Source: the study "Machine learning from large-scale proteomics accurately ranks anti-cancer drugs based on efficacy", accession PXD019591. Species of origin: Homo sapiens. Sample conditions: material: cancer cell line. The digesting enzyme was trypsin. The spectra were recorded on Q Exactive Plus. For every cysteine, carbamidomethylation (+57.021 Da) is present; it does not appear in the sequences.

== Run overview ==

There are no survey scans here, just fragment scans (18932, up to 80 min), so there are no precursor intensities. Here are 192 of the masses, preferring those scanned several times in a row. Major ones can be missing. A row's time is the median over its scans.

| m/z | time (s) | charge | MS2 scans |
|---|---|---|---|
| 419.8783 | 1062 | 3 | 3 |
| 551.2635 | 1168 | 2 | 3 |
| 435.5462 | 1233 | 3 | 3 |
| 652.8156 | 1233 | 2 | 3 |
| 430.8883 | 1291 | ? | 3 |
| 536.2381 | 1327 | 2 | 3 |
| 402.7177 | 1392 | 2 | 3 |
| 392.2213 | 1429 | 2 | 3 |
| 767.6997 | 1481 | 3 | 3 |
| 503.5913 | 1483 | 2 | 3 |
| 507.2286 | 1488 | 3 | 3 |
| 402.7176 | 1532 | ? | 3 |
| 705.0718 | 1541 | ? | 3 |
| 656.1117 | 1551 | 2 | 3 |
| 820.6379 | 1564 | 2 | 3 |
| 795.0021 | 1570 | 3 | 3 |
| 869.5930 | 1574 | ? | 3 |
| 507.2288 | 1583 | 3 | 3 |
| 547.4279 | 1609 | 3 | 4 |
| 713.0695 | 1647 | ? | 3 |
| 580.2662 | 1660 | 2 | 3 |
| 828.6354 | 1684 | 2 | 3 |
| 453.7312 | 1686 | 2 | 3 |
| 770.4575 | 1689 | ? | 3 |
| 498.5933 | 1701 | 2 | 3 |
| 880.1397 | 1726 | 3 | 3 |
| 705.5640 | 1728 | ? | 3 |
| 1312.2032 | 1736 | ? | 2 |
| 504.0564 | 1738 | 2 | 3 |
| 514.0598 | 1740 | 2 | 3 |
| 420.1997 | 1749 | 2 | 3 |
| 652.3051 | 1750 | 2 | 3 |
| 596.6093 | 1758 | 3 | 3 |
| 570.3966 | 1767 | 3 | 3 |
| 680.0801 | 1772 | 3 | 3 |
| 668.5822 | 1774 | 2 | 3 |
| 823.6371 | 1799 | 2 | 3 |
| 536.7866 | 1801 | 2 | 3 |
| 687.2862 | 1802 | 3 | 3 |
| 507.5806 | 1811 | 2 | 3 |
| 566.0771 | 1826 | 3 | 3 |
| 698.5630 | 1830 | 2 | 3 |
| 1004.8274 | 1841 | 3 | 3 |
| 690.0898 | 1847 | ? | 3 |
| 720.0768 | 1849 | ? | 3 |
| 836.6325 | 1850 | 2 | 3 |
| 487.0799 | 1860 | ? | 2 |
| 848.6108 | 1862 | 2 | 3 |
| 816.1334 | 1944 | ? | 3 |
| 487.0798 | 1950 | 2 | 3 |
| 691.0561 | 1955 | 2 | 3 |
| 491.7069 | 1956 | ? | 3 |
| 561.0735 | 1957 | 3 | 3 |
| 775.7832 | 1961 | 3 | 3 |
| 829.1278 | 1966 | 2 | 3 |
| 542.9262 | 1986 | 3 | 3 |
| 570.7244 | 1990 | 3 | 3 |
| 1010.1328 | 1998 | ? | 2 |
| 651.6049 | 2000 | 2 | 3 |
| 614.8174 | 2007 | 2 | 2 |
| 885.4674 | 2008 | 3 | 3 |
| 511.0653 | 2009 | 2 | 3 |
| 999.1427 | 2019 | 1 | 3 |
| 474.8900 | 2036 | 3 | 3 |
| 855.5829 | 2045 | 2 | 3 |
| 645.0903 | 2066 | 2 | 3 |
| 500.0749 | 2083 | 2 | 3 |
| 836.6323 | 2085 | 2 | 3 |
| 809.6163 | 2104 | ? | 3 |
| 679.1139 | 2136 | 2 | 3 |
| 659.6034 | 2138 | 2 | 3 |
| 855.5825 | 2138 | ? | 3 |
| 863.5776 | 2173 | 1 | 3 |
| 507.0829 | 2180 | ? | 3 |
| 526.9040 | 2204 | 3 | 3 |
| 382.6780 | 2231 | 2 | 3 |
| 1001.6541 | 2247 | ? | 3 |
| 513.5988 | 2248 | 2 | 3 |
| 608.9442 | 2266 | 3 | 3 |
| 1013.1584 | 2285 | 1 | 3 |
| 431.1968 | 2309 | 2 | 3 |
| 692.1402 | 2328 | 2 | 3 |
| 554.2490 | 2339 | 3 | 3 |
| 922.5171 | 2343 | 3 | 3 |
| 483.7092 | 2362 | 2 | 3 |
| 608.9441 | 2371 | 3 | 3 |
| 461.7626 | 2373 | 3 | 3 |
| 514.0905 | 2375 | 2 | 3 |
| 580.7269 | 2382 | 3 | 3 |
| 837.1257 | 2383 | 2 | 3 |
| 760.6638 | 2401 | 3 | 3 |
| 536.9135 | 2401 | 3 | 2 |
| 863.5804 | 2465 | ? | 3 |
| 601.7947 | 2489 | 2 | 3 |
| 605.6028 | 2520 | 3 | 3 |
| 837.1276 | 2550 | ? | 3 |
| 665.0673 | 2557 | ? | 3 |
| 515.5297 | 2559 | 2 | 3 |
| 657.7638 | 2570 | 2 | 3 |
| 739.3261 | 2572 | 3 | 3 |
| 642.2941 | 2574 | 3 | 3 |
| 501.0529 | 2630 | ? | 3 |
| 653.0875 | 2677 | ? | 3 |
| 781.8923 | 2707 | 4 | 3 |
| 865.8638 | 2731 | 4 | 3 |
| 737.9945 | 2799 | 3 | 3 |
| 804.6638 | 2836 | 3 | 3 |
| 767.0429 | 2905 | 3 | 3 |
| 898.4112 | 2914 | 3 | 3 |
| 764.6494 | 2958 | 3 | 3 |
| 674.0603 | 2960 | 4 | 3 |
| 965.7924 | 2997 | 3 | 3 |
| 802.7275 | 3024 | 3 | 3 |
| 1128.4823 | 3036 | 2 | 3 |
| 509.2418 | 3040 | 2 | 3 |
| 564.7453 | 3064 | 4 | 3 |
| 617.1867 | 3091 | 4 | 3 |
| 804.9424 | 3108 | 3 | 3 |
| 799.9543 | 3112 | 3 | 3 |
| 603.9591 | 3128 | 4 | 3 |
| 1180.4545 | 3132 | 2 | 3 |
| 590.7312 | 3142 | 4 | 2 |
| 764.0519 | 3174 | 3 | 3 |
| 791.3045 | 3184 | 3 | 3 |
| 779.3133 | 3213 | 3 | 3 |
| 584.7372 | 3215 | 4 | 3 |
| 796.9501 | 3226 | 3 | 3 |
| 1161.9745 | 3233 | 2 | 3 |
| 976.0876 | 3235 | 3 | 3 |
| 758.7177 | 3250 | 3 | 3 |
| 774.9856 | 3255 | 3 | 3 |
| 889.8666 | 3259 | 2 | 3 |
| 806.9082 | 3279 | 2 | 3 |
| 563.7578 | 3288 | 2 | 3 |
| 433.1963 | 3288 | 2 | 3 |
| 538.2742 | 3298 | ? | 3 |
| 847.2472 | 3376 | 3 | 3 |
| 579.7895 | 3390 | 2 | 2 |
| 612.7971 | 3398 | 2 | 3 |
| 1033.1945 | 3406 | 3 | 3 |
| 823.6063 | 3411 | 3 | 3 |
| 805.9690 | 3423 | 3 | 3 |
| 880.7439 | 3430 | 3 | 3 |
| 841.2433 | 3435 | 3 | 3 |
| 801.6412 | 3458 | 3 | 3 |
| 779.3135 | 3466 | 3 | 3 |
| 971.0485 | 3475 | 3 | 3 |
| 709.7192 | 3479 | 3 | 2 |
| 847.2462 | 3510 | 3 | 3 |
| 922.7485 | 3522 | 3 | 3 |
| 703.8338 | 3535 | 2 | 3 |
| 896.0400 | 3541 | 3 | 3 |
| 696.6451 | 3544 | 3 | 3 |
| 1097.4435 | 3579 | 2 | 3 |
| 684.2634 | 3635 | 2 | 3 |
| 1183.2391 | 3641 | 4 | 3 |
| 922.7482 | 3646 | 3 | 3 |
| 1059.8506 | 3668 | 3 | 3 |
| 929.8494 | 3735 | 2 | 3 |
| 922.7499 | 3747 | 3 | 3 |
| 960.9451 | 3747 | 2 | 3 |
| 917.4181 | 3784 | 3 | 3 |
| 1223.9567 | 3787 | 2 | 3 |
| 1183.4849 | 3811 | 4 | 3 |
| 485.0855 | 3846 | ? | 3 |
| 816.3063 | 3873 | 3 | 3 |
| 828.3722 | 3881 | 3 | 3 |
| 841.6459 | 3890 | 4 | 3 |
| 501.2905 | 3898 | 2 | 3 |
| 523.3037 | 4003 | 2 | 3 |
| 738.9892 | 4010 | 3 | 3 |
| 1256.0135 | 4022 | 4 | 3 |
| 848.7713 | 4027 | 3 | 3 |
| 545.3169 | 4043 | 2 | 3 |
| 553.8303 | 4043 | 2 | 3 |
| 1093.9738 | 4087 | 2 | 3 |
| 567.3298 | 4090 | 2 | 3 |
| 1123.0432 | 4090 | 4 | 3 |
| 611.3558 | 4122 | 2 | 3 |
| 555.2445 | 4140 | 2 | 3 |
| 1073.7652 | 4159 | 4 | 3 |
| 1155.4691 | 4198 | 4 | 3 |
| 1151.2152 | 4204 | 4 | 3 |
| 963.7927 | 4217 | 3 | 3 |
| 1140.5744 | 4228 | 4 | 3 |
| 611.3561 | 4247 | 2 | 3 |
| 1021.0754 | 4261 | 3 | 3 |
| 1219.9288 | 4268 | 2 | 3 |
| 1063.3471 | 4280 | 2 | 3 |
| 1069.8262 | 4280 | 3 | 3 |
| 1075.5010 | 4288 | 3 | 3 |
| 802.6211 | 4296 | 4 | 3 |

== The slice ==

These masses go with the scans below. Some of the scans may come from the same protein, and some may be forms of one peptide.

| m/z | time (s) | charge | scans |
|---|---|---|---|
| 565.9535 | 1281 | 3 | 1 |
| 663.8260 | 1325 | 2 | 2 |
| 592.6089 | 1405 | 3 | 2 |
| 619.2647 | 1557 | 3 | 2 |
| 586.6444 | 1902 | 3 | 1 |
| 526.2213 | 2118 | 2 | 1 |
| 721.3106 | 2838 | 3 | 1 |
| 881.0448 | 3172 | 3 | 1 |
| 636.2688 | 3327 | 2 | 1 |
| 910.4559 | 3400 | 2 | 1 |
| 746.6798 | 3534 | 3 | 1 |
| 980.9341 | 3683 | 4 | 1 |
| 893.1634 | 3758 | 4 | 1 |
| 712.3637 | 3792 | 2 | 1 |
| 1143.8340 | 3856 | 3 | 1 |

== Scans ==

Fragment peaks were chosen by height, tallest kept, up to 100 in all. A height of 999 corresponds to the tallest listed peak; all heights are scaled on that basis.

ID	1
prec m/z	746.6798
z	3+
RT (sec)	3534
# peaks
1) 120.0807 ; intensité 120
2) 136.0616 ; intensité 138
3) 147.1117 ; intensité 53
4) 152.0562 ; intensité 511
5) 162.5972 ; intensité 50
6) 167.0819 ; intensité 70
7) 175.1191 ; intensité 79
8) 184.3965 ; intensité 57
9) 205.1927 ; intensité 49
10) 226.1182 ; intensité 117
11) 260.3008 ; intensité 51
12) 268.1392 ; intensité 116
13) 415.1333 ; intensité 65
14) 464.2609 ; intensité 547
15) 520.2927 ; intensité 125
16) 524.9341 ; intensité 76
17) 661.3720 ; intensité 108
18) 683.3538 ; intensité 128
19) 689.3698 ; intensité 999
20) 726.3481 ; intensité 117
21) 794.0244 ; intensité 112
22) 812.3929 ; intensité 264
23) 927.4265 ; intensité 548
Plausible peptides: {"(pyro)-QRPVPQPSS(ph)ASLDEYTLMR": 0.30, "(pyro)-QRPVPQPS(ph)SASLDEYTLMR": 0.30, "(pyro)-QRPVPQPSSAS(ph)LDEYTLMR": 0.25}
The peaks do not settle the modification site.
Fragment assignments (top candidate): 175.12 is y1 | 226.12 is int PQ | 268.14 is b2 | 464.26 is b4 | 520.29 is y4 | 683.35 is y5 | 689.37 is b6 | 726.35 is y13-H3PO4^2 | 812.39 is y6 | 927.43 is y7

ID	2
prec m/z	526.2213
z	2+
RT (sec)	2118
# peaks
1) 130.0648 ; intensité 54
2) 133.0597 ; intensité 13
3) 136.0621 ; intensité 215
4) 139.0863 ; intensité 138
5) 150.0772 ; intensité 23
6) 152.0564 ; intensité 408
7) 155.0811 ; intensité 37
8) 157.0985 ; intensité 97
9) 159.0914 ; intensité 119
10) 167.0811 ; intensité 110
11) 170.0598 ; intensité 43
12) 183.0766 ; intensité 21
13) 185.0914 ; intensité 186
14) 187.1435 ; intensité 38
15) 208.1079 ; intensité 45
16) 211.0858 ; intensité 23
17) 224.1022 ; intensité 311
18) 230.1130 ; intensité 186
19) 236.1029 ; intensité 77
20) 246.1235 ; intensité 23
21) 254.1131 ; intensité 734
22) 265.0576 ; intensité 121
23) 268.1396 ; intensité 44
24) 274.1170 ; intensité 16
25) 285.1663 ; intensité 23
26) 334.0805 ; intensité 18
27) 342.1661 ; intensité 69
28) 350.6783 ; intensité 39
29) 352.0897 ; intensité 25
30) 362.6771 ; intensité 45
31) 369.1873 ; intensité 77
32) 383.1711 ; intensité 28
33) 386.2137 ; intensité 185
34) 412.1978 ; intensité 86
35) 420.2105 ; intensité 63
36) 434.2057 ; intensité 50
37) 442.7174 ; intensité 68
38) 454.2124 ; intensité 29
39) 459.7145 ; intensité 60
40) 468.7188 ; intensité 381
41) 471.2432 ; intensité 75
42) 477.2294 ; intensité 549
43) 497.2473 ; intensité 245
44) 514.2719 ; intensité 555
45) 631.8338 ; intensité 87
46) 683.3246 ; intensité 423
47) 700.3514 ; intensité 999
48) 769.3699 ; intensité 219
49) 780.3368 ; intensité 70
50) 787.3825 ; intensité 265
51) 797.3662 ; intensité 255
Plausible peptides: {"S(ph)PSWQRPN": 0.99}
Fragment assignments: 133.06 is y1 | 157.10 is int PS-CO | 159.09 is W immonium | 167.08 is b2-H3PO4 | 185.09 is int PS | 230.11 is y2 | 246.12 is int SW-CO | 254.11 is b3-H3PO4 | 265.06 is b2 | 274.12 is int SW | 285.17 is int QR | 334.08 is b3-H2O | 342.17 is y5-NH3^2 | 350.68 is y5^2 | 352.09 is b3 | 362.68 is b6-H3PO4^2 | 369.19 is y3-NH3 | 386.21 is y3 | 434.21 is y7-NH3^2 | 442.72 is y7^2 | 471.24 is int WQR | 477.23 is precursor-H3PO4^2 | 497.25 is y4-NH3 | 514.27 is y4 | 683.32 is y5-NH3 | 700.35 is y5 | 769.37 is y6-H2O | 787.38 is y6

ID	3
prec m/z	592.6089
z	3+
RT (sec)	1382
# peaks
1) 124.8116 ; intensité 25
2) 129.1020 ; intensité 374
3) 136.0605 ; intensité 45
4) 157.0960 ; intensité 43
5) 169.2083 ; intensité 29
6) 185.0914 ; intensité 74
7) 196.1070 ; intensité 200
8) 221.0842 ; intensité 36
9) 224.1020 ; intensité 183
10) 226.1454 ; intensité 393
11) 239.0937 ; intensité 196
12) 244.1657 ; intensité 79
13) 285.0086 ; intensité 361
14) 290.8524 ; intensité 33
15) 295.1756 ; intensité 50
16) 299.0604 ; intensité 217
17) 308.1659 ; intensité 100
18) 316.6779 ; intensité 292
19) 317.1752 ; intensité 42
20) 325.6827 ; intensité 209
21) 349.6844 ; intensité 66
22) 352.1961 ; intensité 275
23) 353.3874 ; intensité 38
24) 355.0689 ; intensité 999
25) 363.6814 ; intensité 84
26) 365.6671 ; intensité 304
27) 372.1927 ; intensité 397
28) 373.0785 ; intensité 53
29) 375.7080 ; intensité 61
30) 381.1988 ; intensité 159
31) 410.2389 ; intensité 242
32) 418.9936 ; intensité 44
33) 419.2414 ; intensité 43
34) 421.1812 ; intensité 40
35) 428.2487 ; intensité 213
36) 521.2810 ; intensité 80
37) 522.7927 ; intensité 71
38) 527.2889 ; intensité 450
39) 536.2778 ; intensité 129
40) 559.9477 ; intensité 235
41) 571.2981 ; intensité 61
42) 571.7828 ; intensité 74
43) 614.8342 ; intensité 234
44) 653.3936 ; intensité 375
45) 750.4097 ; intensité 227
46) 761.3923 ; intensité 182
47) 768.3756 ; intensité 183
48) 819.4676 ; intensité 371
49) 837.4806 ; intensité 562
Plausible peptides: {"GS(ph)PKPSPQPS(ph)PKPSPK": 0.98}
Fragment assignments: 129.10 is y1-H2O | 157.10 is y3-H2O^2 | 224.10 is b3-H3PO4 | 244.17 is y2 | 317.18 is b7-H3PO4^2 | 352.20 is b4-H3PO4 | 381.20 is b8-H3PO4^2 | 410.24 is y4-H2O | 421.18 is b8-H2O^2 | 428.25 is y4 | 522.79 is y10-H3PO4^2 | 536.28 is b6-H3PO4 | 559.95 is precursor-H3PO4^3 | 571.78 is y10^2 | 614.83 is y12-H3PO4^2 | 653.39 is y6 | 761.39 is b8-H3PO4 | 819.47 is y8-H3PO4

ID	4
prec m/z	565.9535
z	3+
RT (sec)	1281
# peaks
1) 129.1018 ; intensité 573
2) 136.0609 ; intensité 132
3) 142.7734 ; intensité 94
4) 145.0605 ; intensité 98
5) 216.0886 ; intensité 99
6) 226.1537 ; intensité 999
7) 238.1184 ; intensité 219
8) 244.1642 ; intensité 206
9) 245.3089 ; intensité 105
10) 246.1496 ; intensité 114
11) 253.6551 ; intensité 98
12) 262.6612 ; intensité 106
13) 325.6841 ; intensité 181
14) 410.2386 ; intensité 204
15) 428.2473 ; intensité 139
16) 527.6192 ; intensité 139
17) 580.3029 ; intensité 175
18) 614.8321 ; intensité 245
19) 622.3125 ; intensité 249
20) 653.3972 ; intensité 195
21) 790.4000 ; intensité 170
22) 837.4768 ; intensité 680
Relative to scan 3, the neutral mass is about 79.97 Da lighter. Recurring here: that scan's y2, y4 and y6.
Plausible peptides: {"GSPKPS(ph)PQPSPKPSPK": 0.85, "other": 0.15}
Fragment assignments: 129.10 is y1-H2O | 145.06 is b2 | 226.15 is y2-H2O | 244.16 is y2 | 410.24 is y4-H2O | 428.25 is y4 | 614.83 is y12-H3PO4^2 | 653.40 is y6 | 837.48 is y8

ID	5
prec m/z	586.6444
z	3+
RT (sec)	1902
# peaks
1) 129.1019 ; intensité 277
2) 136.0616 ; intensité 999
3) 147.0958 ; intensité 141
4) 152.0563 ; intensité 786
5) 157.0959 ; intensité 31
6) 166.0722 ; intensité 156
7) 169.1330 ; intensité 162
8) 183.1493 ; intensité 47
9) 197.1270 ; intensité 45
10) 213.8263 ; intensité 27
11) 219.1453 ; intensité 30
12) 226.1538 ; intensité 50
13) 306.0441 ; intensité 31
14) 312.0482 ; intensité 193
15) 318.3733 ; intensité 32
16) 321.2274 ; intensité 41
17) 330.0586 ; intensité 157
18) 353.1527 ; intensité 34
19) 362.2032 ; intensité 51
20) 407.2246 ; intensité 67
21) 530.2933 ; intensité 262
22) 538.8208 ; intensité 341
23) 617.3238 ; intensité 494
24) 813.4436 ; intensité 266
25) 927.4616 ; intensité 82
Plausible peptides: {"KPIS(ph)PVKDPVSPASQK": 0.90}
Fragment assignments: 129.10 is y1-H2O | 226.15 is b2 | 321.23 is b3-H2O | 362.20 is y3 | 407.22 is y8^2 | 530.29 is y5 | 617.32 is y6 | 813.44 is y8 | 927.46 is b8-H2O

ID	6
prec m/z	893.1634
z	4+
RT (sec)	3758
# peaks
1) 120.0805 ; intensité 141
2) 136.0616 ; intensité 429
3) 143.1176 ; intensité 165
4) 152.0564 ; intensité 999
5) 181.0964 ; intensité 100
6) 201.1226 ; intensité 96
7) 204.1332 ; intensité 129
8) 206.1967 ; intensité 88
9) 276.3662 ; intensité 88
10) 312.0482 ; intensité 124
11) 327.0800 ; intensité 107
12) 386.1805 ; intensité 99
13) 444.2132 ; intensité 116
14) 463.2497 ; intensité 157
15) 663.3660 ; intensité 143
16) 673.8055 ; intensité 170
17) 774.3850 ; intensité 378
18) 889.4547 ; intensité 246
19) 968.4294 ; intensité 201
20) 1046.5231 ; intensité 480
Plausible peptides: {"GISEDSHLESLQDVGQSAAPTFMIS(ph)PETVTGTGK": 0.55, "other": 0.45}
Fragment assignments: 120.08 is F immonium | 143.12 is a2 | 204.13 is y2 | 463.25 is y5 | 663.37 is y7 | 889.45 is y9 | 968.43 is b9

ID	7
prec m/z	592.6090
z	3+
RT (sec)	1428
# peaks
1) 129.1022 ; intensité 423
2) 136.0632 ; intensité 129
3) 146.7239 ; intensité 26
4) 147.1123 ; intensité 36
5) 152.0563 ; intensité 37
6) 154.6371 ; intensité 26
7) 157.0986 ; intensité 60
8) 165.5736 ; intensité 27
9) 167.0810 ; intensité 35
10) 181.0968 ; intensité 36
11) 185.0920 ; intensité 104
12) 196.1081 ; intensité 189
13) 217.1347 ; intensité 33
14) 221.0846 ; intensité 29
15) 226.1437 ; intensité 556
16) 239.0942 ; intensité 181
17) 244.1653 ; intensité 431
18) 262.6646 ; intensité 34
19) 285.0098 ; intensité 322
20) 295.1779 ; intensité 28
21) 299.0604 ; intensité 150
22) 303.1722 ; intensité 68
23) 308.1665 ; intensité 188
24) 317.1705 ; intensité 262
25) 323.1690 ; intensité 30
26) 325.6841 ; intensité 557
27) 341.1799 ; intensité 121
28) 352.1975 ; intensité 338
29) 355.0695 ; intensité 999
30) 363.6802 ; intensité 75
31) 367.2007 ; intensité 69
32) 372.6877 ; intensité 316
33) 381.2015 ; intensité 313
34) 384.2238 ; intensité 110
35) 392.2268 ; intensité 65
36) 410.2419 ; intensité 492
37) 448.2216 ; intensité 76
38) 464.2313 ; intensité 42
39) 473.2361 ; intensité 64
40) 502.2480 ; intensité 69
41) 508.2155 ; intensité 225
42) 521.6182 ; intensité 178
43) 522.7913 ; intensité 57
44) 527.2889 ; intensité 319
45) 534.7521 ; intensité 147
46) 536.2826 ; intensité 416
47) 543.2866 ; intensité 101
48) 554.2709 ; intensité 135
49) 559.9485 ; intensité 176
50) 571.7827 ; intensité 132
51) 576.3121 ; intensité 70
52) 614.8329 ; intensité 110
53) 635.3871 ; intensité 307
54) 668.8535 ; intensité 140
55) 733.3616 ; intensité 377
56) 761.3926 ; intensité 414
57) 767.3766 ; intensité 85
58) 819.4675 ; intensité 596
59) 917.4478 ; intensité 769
Relative to scan 4, this peptide measures about 79.97 Da heavier. Recurring here: that scan's y2. Shifted by that mass: scan 4's y4 to 508.22, y6 to 733.36, y8 to 917.45.
Plausible peptides: {"GS(ph)PKPSPQPSPKPS(ph)PK": 0.95}
Fragment assignments: 129.10 is y1-H2O | 147.11 is y1 | 157.10 is y3-H3PO4^2 | 167.08 is int PS-H2O | 185.09 is int PS | 244.17 is y2 | 317.17 is b7-H3PO4^2 | 323.17 is int PQP | 352.20 is b4-H3PO4 | 381.20 is b8-H3PO4^2 | 410.24 is y4-H3PO4 | 508.22 is y4 | 522.79 is y10-H3PO4^2 | 536.28 is b6-H3PO4 | 559.95 is precursor-H3PO4^3 | 571.78 is y10^2 | 614.83 is y12-H3PO4^2 | 635.39 is y6-H3PO4 | 733.36 is y6 | 761.39 is b8-H3PO4 | 819.47 is y8-H3PO4 | 917.45 is y8

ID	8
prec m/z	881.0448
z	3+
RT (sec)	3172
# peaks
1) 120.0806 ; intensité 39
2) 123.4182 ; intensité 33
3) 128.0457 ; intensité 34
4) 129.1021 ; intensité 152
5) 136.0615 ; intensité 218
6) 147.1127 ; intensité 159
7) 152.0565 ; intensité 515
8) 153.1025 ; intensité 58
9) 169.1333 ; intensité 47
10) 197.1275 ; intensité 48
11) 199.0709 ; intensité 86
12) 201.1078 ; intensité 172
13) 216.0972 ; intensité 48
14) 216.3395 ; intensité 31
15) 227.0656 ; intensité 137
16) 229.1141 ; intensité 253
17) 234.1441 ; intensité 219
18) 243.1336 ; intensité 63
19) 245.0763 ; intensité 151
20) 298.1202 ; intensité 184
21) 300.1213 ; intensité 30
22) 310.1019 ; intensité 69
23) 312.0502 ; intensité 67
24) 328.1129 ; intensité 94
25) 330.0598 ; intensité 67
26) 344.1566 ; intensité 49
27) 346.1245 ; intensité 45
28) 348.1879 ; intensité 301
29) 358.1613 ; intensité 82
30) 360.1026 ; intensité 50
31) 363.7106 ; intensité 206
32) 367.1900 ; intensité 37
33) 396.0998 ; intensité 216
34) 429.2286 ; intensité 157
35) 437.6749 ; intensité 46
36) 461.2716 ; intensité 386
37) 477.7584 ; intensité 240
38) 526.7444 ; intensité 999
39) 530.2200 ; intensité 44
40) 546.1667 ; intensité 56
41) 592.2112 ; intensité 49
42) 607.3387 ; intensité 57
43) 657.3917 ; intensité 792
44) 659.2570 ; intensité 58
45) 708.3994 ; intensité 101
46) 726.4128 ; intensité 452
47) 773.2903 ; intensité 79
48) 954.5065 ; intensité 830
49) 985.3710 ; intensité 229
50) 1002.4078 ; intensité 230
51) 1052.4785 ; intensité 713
Plausible peptides: {"IDEDGENTQIEDTEPMS(ph)PVLNSK": 0.99}
Fragment assignments: 129.10 is y1-H2O | 147.11 is y1 | 169.13 is int PV-CO | 197.13 is int PV | 216.10 is int NT | 227.07 is int DE-H2O | 229.11 is b2 | 234.14 is y2 | 243.13 is int IE | 245.08 is int DE | 328.11 is int EDT-H2O | 344.16 is int NTQ | 346.12 is int EDT | 348.19 is y3 | 358.16 is b3 | 360.10 is int DED | 363.71 is y7-H3PO4^2 | 396.10 is int PMS(ph) | 429.23 is y8-H3PO4^2 | 461.27 is y4 | 477.76 is y9-H3PO4^2 | 526.74 is y9^2 | 657.39 is y6 | 659.26 is b6 | 726.41 is y7-H3PO4 | 773.29 is b7 | 954.51 is y9-H3PO4 | 985.37 is b9-NH3 | 1002.41 is b9 | 1052.48 is y9

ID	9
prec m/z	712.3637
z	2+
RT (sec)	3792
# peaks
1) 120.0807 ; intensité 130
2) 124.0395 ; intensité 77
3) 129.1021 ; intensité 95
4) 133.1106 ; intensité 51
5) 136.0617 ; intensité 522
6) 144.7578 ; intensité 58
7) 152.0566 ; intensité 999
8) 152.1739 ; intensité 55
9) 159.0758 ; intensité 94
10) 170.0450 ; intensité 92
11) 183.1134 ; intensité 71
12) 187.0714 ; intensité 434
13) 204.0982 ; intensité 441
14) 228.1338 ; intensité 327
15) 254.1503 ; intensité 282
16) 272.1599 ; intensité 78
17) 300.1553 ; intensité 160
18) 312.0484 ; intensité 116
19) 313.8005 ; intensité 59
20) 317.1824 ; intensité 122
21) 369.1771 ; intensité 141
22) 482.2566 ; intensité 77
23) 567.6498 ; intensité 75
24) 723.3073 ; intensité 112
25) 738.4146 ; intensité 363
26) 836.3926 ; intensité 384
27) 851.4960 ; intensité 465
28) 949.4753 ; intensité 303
Plausible peptides: {"KQS(ph)LGELIGTLNA": 0.90}
Fragment assignments: 159.08 is int GT | 187.07 is y2-NH3 | 204.10 is y2 | 228.13 is int LN | 254.15 is int IGT-H2O | 272.16 is int IGT | 300.16 is y3-NH3 | 317.18 is y3 | 723.31 is b6 | 738.41 is b7-H3PO4 | 836.39 is b7 | 851.50 is b8-H3PO4 | 949.48 is b8

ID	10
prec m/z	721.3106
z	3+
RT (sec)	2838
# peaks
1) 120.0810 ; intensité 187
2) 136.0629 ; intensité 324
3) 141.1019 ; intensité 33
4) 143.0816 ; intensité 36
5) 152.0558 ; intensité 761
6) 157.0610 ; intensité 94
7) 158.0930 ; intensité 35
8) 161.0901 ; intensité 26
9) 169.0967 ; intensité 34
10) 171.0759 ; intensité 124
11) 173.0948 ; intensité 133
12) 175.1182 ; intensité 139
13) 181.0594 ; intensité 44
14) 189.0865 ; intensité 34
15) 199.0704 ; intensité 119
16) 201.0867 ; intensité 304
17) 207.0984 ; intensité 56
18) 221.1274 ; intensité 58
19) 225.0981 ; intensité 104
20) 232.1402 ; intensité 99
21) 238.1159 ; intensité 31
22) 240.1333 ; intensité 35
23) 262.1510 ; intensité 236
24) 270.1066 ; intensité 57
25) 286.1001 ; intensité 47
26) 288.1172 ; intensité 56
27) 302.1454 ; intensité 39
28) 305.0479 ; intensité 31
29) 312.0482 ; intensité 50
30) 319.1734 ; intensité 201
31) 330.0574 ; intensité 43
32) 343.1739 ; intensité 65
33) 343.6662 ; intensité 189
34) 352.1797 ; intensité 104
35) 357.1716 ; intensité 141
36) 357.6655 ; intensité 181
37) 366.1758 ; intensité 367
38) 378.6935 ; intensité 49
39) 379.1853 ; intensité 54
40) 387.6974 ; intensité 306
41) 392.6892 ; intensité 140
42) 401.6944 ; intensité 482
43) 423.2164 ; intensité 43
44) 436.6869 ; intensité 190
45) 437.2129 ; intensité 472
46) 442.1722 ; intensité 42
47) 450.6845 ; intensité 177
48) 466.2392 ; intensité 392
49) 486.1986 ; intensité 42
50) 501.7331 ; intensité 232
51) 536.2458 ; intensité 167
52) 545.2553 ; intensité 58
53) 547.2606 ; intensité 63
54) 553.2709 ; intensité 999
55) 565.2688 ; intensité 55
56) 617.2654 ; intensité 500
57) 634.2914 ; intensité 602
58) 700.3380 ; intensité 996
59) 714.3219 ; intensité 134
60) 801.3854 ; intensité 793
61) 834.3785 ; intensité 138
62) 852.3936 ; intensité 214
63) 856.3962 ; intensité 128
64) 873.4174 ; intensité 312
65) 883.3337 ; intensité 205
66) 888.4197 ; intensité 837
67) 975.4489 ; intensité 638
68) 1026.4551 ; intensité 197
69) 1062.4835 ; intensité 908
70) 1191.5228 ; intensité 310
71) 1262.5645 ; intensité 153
Plausible peptides: {"QAHDLS(ph)PAAESSSTFSFSGR": 0.99}
Fragment assignments: 120.08 is F immonium | 141.10 is int PA-CO | 143.08 is int AA | 158.09 is y1-NH3 | 161.09 is int ST-CO | 169.10 is int PA | 171.08 is int ST-H2O | 175.12 is y1 | 189.09 is int ST | 201.09 is int AE | 232.14 is y2 | 240.13 is int PAA | 270.11 is int AES-H2O | 288.12 is int AES | 302.15 is y3-NH3 | 319.17 is y3 | 366.18 is b7-H3PO4^2 | 392.69 is y7-NH3^2 | 401.69 is b8-H3PO4^2 | 437.21 is b9-H3PO4^2 | 442.17 is b8-NH3^2 | 450.68 is b8^2 | 466.24 is y4 | 486.20 is b9^2 | 501.73 is b10-H3PO4^2 | 536.25 is y5-NH3 | 545.26 is b11-H3PO4^2 | 547.26 is b5-H2O | 553.27 is y5 | 565.27 is b5 | 634.29 is b6-H3PO4 | 700.34 is y6 | 801.39 is y7 | 873.42 is b9-H3PO4 | 883.33 is b8-NH3 | 888.42 is y8 | 975.45 is y9 | 1062.48 is y10 | 1191.52 is y11 | 1262.56 is y12

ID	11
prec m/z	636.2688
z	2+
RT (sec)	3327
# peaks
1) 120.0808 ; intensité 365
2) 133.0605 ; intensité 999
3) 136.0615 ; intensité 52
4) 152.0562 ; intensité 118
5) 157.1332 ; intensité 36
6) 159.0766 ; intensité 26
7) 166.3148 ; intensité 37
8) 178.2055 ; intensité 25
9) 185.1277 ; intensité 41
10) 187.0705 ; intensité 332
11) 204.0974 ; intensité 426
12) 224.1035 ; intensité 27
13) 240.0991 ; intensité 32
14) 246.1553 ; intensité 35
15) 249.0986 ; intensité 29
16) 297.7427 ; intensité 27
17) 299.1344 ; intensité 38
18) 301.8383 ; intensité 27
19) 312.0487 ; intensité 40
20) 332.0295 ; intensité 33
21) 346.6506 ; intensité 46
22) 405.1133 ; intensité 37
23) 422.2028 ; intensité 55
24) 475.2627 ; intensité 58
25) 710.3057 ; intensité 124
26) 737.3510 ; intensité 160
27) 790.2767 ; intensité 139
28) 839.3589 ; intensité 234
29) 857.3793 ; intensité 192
Plausible peptides: no confident match

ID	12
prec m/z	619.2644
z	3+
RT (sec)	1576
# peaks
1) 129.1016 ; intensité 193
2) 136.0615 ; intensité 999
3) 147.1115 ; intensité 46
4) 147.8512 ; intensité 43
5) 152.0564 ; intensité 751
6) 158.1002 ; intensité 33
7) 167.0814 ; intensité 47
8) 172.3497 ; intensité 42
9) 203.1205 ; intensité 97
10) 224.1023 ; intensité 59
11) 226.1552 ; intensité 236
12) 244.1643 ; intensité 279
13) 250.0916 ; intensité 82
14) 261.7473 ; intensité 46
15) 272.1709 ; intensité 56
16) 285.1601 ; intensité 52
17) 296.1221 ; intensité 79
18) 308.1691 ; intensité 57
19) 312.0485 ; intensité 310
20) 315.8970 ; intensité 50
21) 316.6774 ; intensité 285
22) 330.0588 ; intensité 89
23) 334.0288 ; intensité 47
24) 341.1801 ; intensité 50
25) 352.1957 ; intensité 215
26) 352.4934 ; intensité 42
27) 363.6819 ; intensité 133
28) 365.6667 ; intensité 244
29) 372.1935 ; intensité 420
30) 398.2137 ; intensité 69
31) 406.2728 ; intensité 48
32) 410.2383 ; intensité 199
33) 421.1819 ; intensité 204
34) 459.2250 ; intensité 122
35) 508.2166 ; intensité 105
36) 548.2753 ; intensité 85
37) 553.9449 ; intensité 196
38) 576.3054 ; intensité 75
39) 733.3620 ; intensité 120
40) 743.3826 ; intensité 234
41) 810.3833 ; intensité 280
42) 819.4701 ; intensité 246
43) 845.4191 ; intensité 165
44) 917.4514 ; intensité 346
Relative to scan 7, this peptide measures about 79.97 Da heavier. Recurring here: that scan's y1, y2, y4, y6 and y8.
Plausible peptides: {"GS(ph)PKPS(ph)PQPSPKPS(ph)PK": 0.75, "other": 0.25}
Fragment assignments: 129.10 is y1-H2O | 147.11 is y1 | 224.10 is b3-H3PO4 | 226.16 is y2-H2O | 244.16 is y2 | 352.20 is b4-H3PO4 | 410.24 is y4-H3PO4 | 421.18 is b8-H3PO4^2 | 459.23 is y8^2 | 508.22 is y4 | 733.36 is y6 | 819.47 is y8-H3PO4 | 917.45 is y8

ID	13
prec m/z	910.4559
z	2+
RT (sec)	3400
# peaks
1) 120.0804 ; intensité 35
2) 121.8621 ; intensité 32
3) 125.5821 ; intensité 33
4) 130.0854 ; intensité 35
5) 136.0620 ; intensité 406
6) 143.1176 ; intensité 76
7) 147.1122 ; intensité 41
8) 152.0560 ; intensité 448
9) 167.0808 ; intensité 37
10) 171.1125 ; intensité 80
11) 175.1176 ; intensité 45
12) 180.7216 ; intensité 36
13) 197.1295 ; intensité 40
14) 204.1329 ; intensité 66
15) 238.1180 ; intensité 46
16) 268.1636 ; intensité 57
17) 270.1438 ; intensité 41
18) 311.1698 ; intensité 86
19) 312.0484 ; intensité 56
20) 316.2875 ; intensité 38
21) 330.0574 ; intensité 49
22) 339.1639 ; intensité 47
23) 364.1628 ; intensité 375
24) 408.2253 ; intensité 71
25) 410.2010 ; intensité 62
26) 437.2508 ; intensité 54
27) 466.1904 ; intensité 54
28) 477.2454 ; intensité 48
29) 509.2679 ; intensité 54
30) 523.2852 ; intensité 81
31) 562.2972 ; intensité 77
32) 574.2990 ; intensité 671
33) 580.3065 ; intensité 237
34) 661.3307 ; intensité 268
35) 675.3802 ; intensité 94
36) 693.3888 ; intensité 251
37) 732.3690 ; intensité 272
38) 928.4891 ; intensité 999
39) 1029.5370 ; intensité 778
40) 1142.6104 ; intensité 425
Plausible peptides: {"GLAS(ph)PTAITPVASPICGK": 0.98}
Fragment assignments: 130.09 is y1-NH3 | 143.12 is a2 | 147.11 is y1 | 171.11 is b2 | 197.13 is int PV | 204.13 is y2 | 268.16 is int PVA | 270.14 is int PTA | 311.17 is b4-H3PO4 | 364.16 is y3 | 408.23 is b5-H3PO4 | 477.25 is y4 | 509.27 is b6-H3PO4 | 574.30 is y5 | 580.31 is b7-H3PO4 | 661.33 is y6 | 693.39 is b8-H3PO4 | 732.37 is y7 | 928.49 is y9 | 1029.54 is y10 | 1142.61 is y11

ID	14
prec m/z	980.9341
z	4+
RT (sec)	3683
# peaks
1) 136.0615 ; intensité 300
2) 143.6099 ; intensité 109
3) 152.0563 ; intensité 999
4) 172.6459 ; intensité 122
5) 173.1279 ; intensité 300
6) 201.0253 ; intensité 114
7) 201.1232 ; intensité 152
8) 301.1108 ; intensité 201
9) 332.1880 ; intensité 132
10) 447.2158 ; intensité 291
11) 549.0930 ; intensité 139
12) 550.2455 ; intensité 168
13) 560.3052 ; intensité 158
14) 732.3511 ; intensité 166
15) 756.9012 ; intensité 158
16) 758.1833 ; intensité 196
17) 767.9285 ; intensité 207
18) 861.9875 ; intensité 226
Plausible peptides: unknown

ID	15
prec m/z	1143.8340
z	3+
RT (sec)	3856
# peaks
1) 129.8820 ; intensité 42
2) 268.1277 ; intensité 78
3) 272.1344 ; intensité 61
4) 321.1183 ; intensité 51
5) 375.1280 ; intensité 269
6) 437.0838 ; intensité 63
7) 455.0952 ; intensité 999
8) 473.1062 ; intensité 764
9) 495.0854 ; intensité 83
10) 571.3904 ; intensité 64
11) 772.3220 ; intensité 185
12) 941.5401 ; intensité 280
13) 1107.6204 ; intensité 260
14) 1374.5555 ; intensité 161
Plausible peptides: {"RDPSSNDIN(deam)GGMEPT(ph)PS(ph)TVSTPSPSADLLGLR": 0.55, "other": 0.45}
Fragment assignments: 272.13 is b2 | 571.39 is y5 | 772.32 is b7 | 941.54 is y9 | 1107.62 is y11-H2O | 1374.56 is b13

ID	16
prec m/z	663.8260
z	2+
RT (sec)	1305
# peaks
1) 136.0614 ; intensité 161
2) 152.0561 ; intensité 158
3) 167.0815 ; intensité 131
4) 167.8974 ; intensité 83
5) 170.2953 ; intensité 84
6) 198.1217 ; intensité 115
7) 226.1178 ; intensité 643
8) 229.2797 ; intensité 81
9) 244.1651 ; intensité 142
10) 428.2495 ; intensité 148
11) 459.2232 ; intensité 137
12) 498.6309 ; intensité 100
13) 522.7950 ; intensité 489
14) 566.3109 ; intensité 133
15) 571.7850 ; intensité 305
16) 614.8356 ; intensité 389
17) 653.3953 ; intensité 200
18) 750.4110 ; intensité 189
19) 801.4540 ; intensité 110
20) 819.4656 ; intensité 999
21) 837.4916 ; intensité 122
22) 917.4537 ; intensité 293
Relative to scan 4, this peptide measures about 369.20 Da lighter. The peaks in common include that scan's y2, y4 and y6.
Plausible peptides: {"PSPQPS(ph)PKPSPK": 0.99}
Fragment assignments: 167.08 is b2-H2O | 198.12 is int PQ-CO | 226.12 is int PQ | 244.17 is y2 | 428.25 is y4 | 459.22 is y8^2 | 522.80 is y10-H3PO4^2 | 566.31 is y11-H3PO4^2 | 571.79 is y10^2 | 614.84 is precursor-H3PO4^2 | 653.40 is y6 | 819.47 is y8-H3PO4 | 917.45 is y8

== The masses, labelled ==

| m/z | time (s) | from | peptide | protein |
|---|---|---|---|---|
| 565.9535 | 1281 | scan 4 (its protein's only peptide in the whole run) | GSPKPS(ph)PQPSPKPSPK | LMOD1 (rests on one peptide) |
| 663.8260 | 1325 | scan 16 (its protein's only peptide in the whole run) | PSPQPS(ph)PKPSPK | LMOD1 (rests on one peptide) |
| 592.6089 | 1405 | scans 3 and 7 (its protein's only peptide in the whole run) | GS(ph)PKPSPQPS(ph)PKPSPK | LMOD1 (rests on one peptide) |
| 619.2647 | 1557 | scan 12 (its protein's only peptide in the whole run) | GS(ph)PKPS(ph)PQPSPKPS(ph)PK (uncertain) | LMOD1, if the peptide is right (rests on one peptide) |
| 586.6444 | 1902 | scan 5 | KPIS(ph)PVKDPVSPASQK | TP53BP1 |
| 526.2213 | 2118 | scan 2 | S(ph)PSWQRPN | PDLIM5 |
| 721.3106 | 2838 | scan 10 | QAHDLS(ph)PAAESSSTFSFSGR | SVIL |
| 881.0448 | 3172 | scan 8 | IDEDGENTQIEDTEPMS(ph)PVLNSK | TP53BP1 |
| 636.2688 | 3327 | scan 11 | not assigned | - |
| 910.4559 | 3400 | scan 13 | GLAS(ph)PTAITPVASPICGK | SVIL |
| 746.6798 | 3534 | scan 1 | (pyro)-QRPVPQPSS(ph)ASLDEYTLMR (site uncertain) | IRS2 |
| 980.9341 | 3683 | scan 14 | not assigned | - |
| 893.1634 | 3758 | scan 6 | GISEDSHLESLQDVGQSAAPTFMIS(ph)PETVTGTGK (uncertain) | MAP4, if the peptide is right |
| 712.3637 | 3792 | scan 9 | KQS(ph)LGELIGTLNA | TPI1 |
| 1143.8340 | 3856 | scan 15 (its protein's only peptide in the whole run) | RDPSSNDIN(deam)GGMEPT(ph)PS(ph)TVSTPSPSADLLGLR (uncertain) | AP2A1, if the peptide is right (rests on one peptide) |

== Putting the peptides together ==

- Scans 3, 4, 7 and 16: 2 peptides of Leiomodin-1 (LMOD1, P29536). These scans cover residues 507-522 of its 600 residues. Scan 12 may belong here too.
- Scans 5 and 8: 2 peptides of TP53-binding protein 1 (TP53BP1, Q12888). These scans cover residues 536-558 and 1091-1106 of its 1972 residues.
- Scans 10 and 13: 2 peptides of Supervillin (SVIL, O95425). These scans cover residues 216-235 and 1222-1239 of its 2214 residues.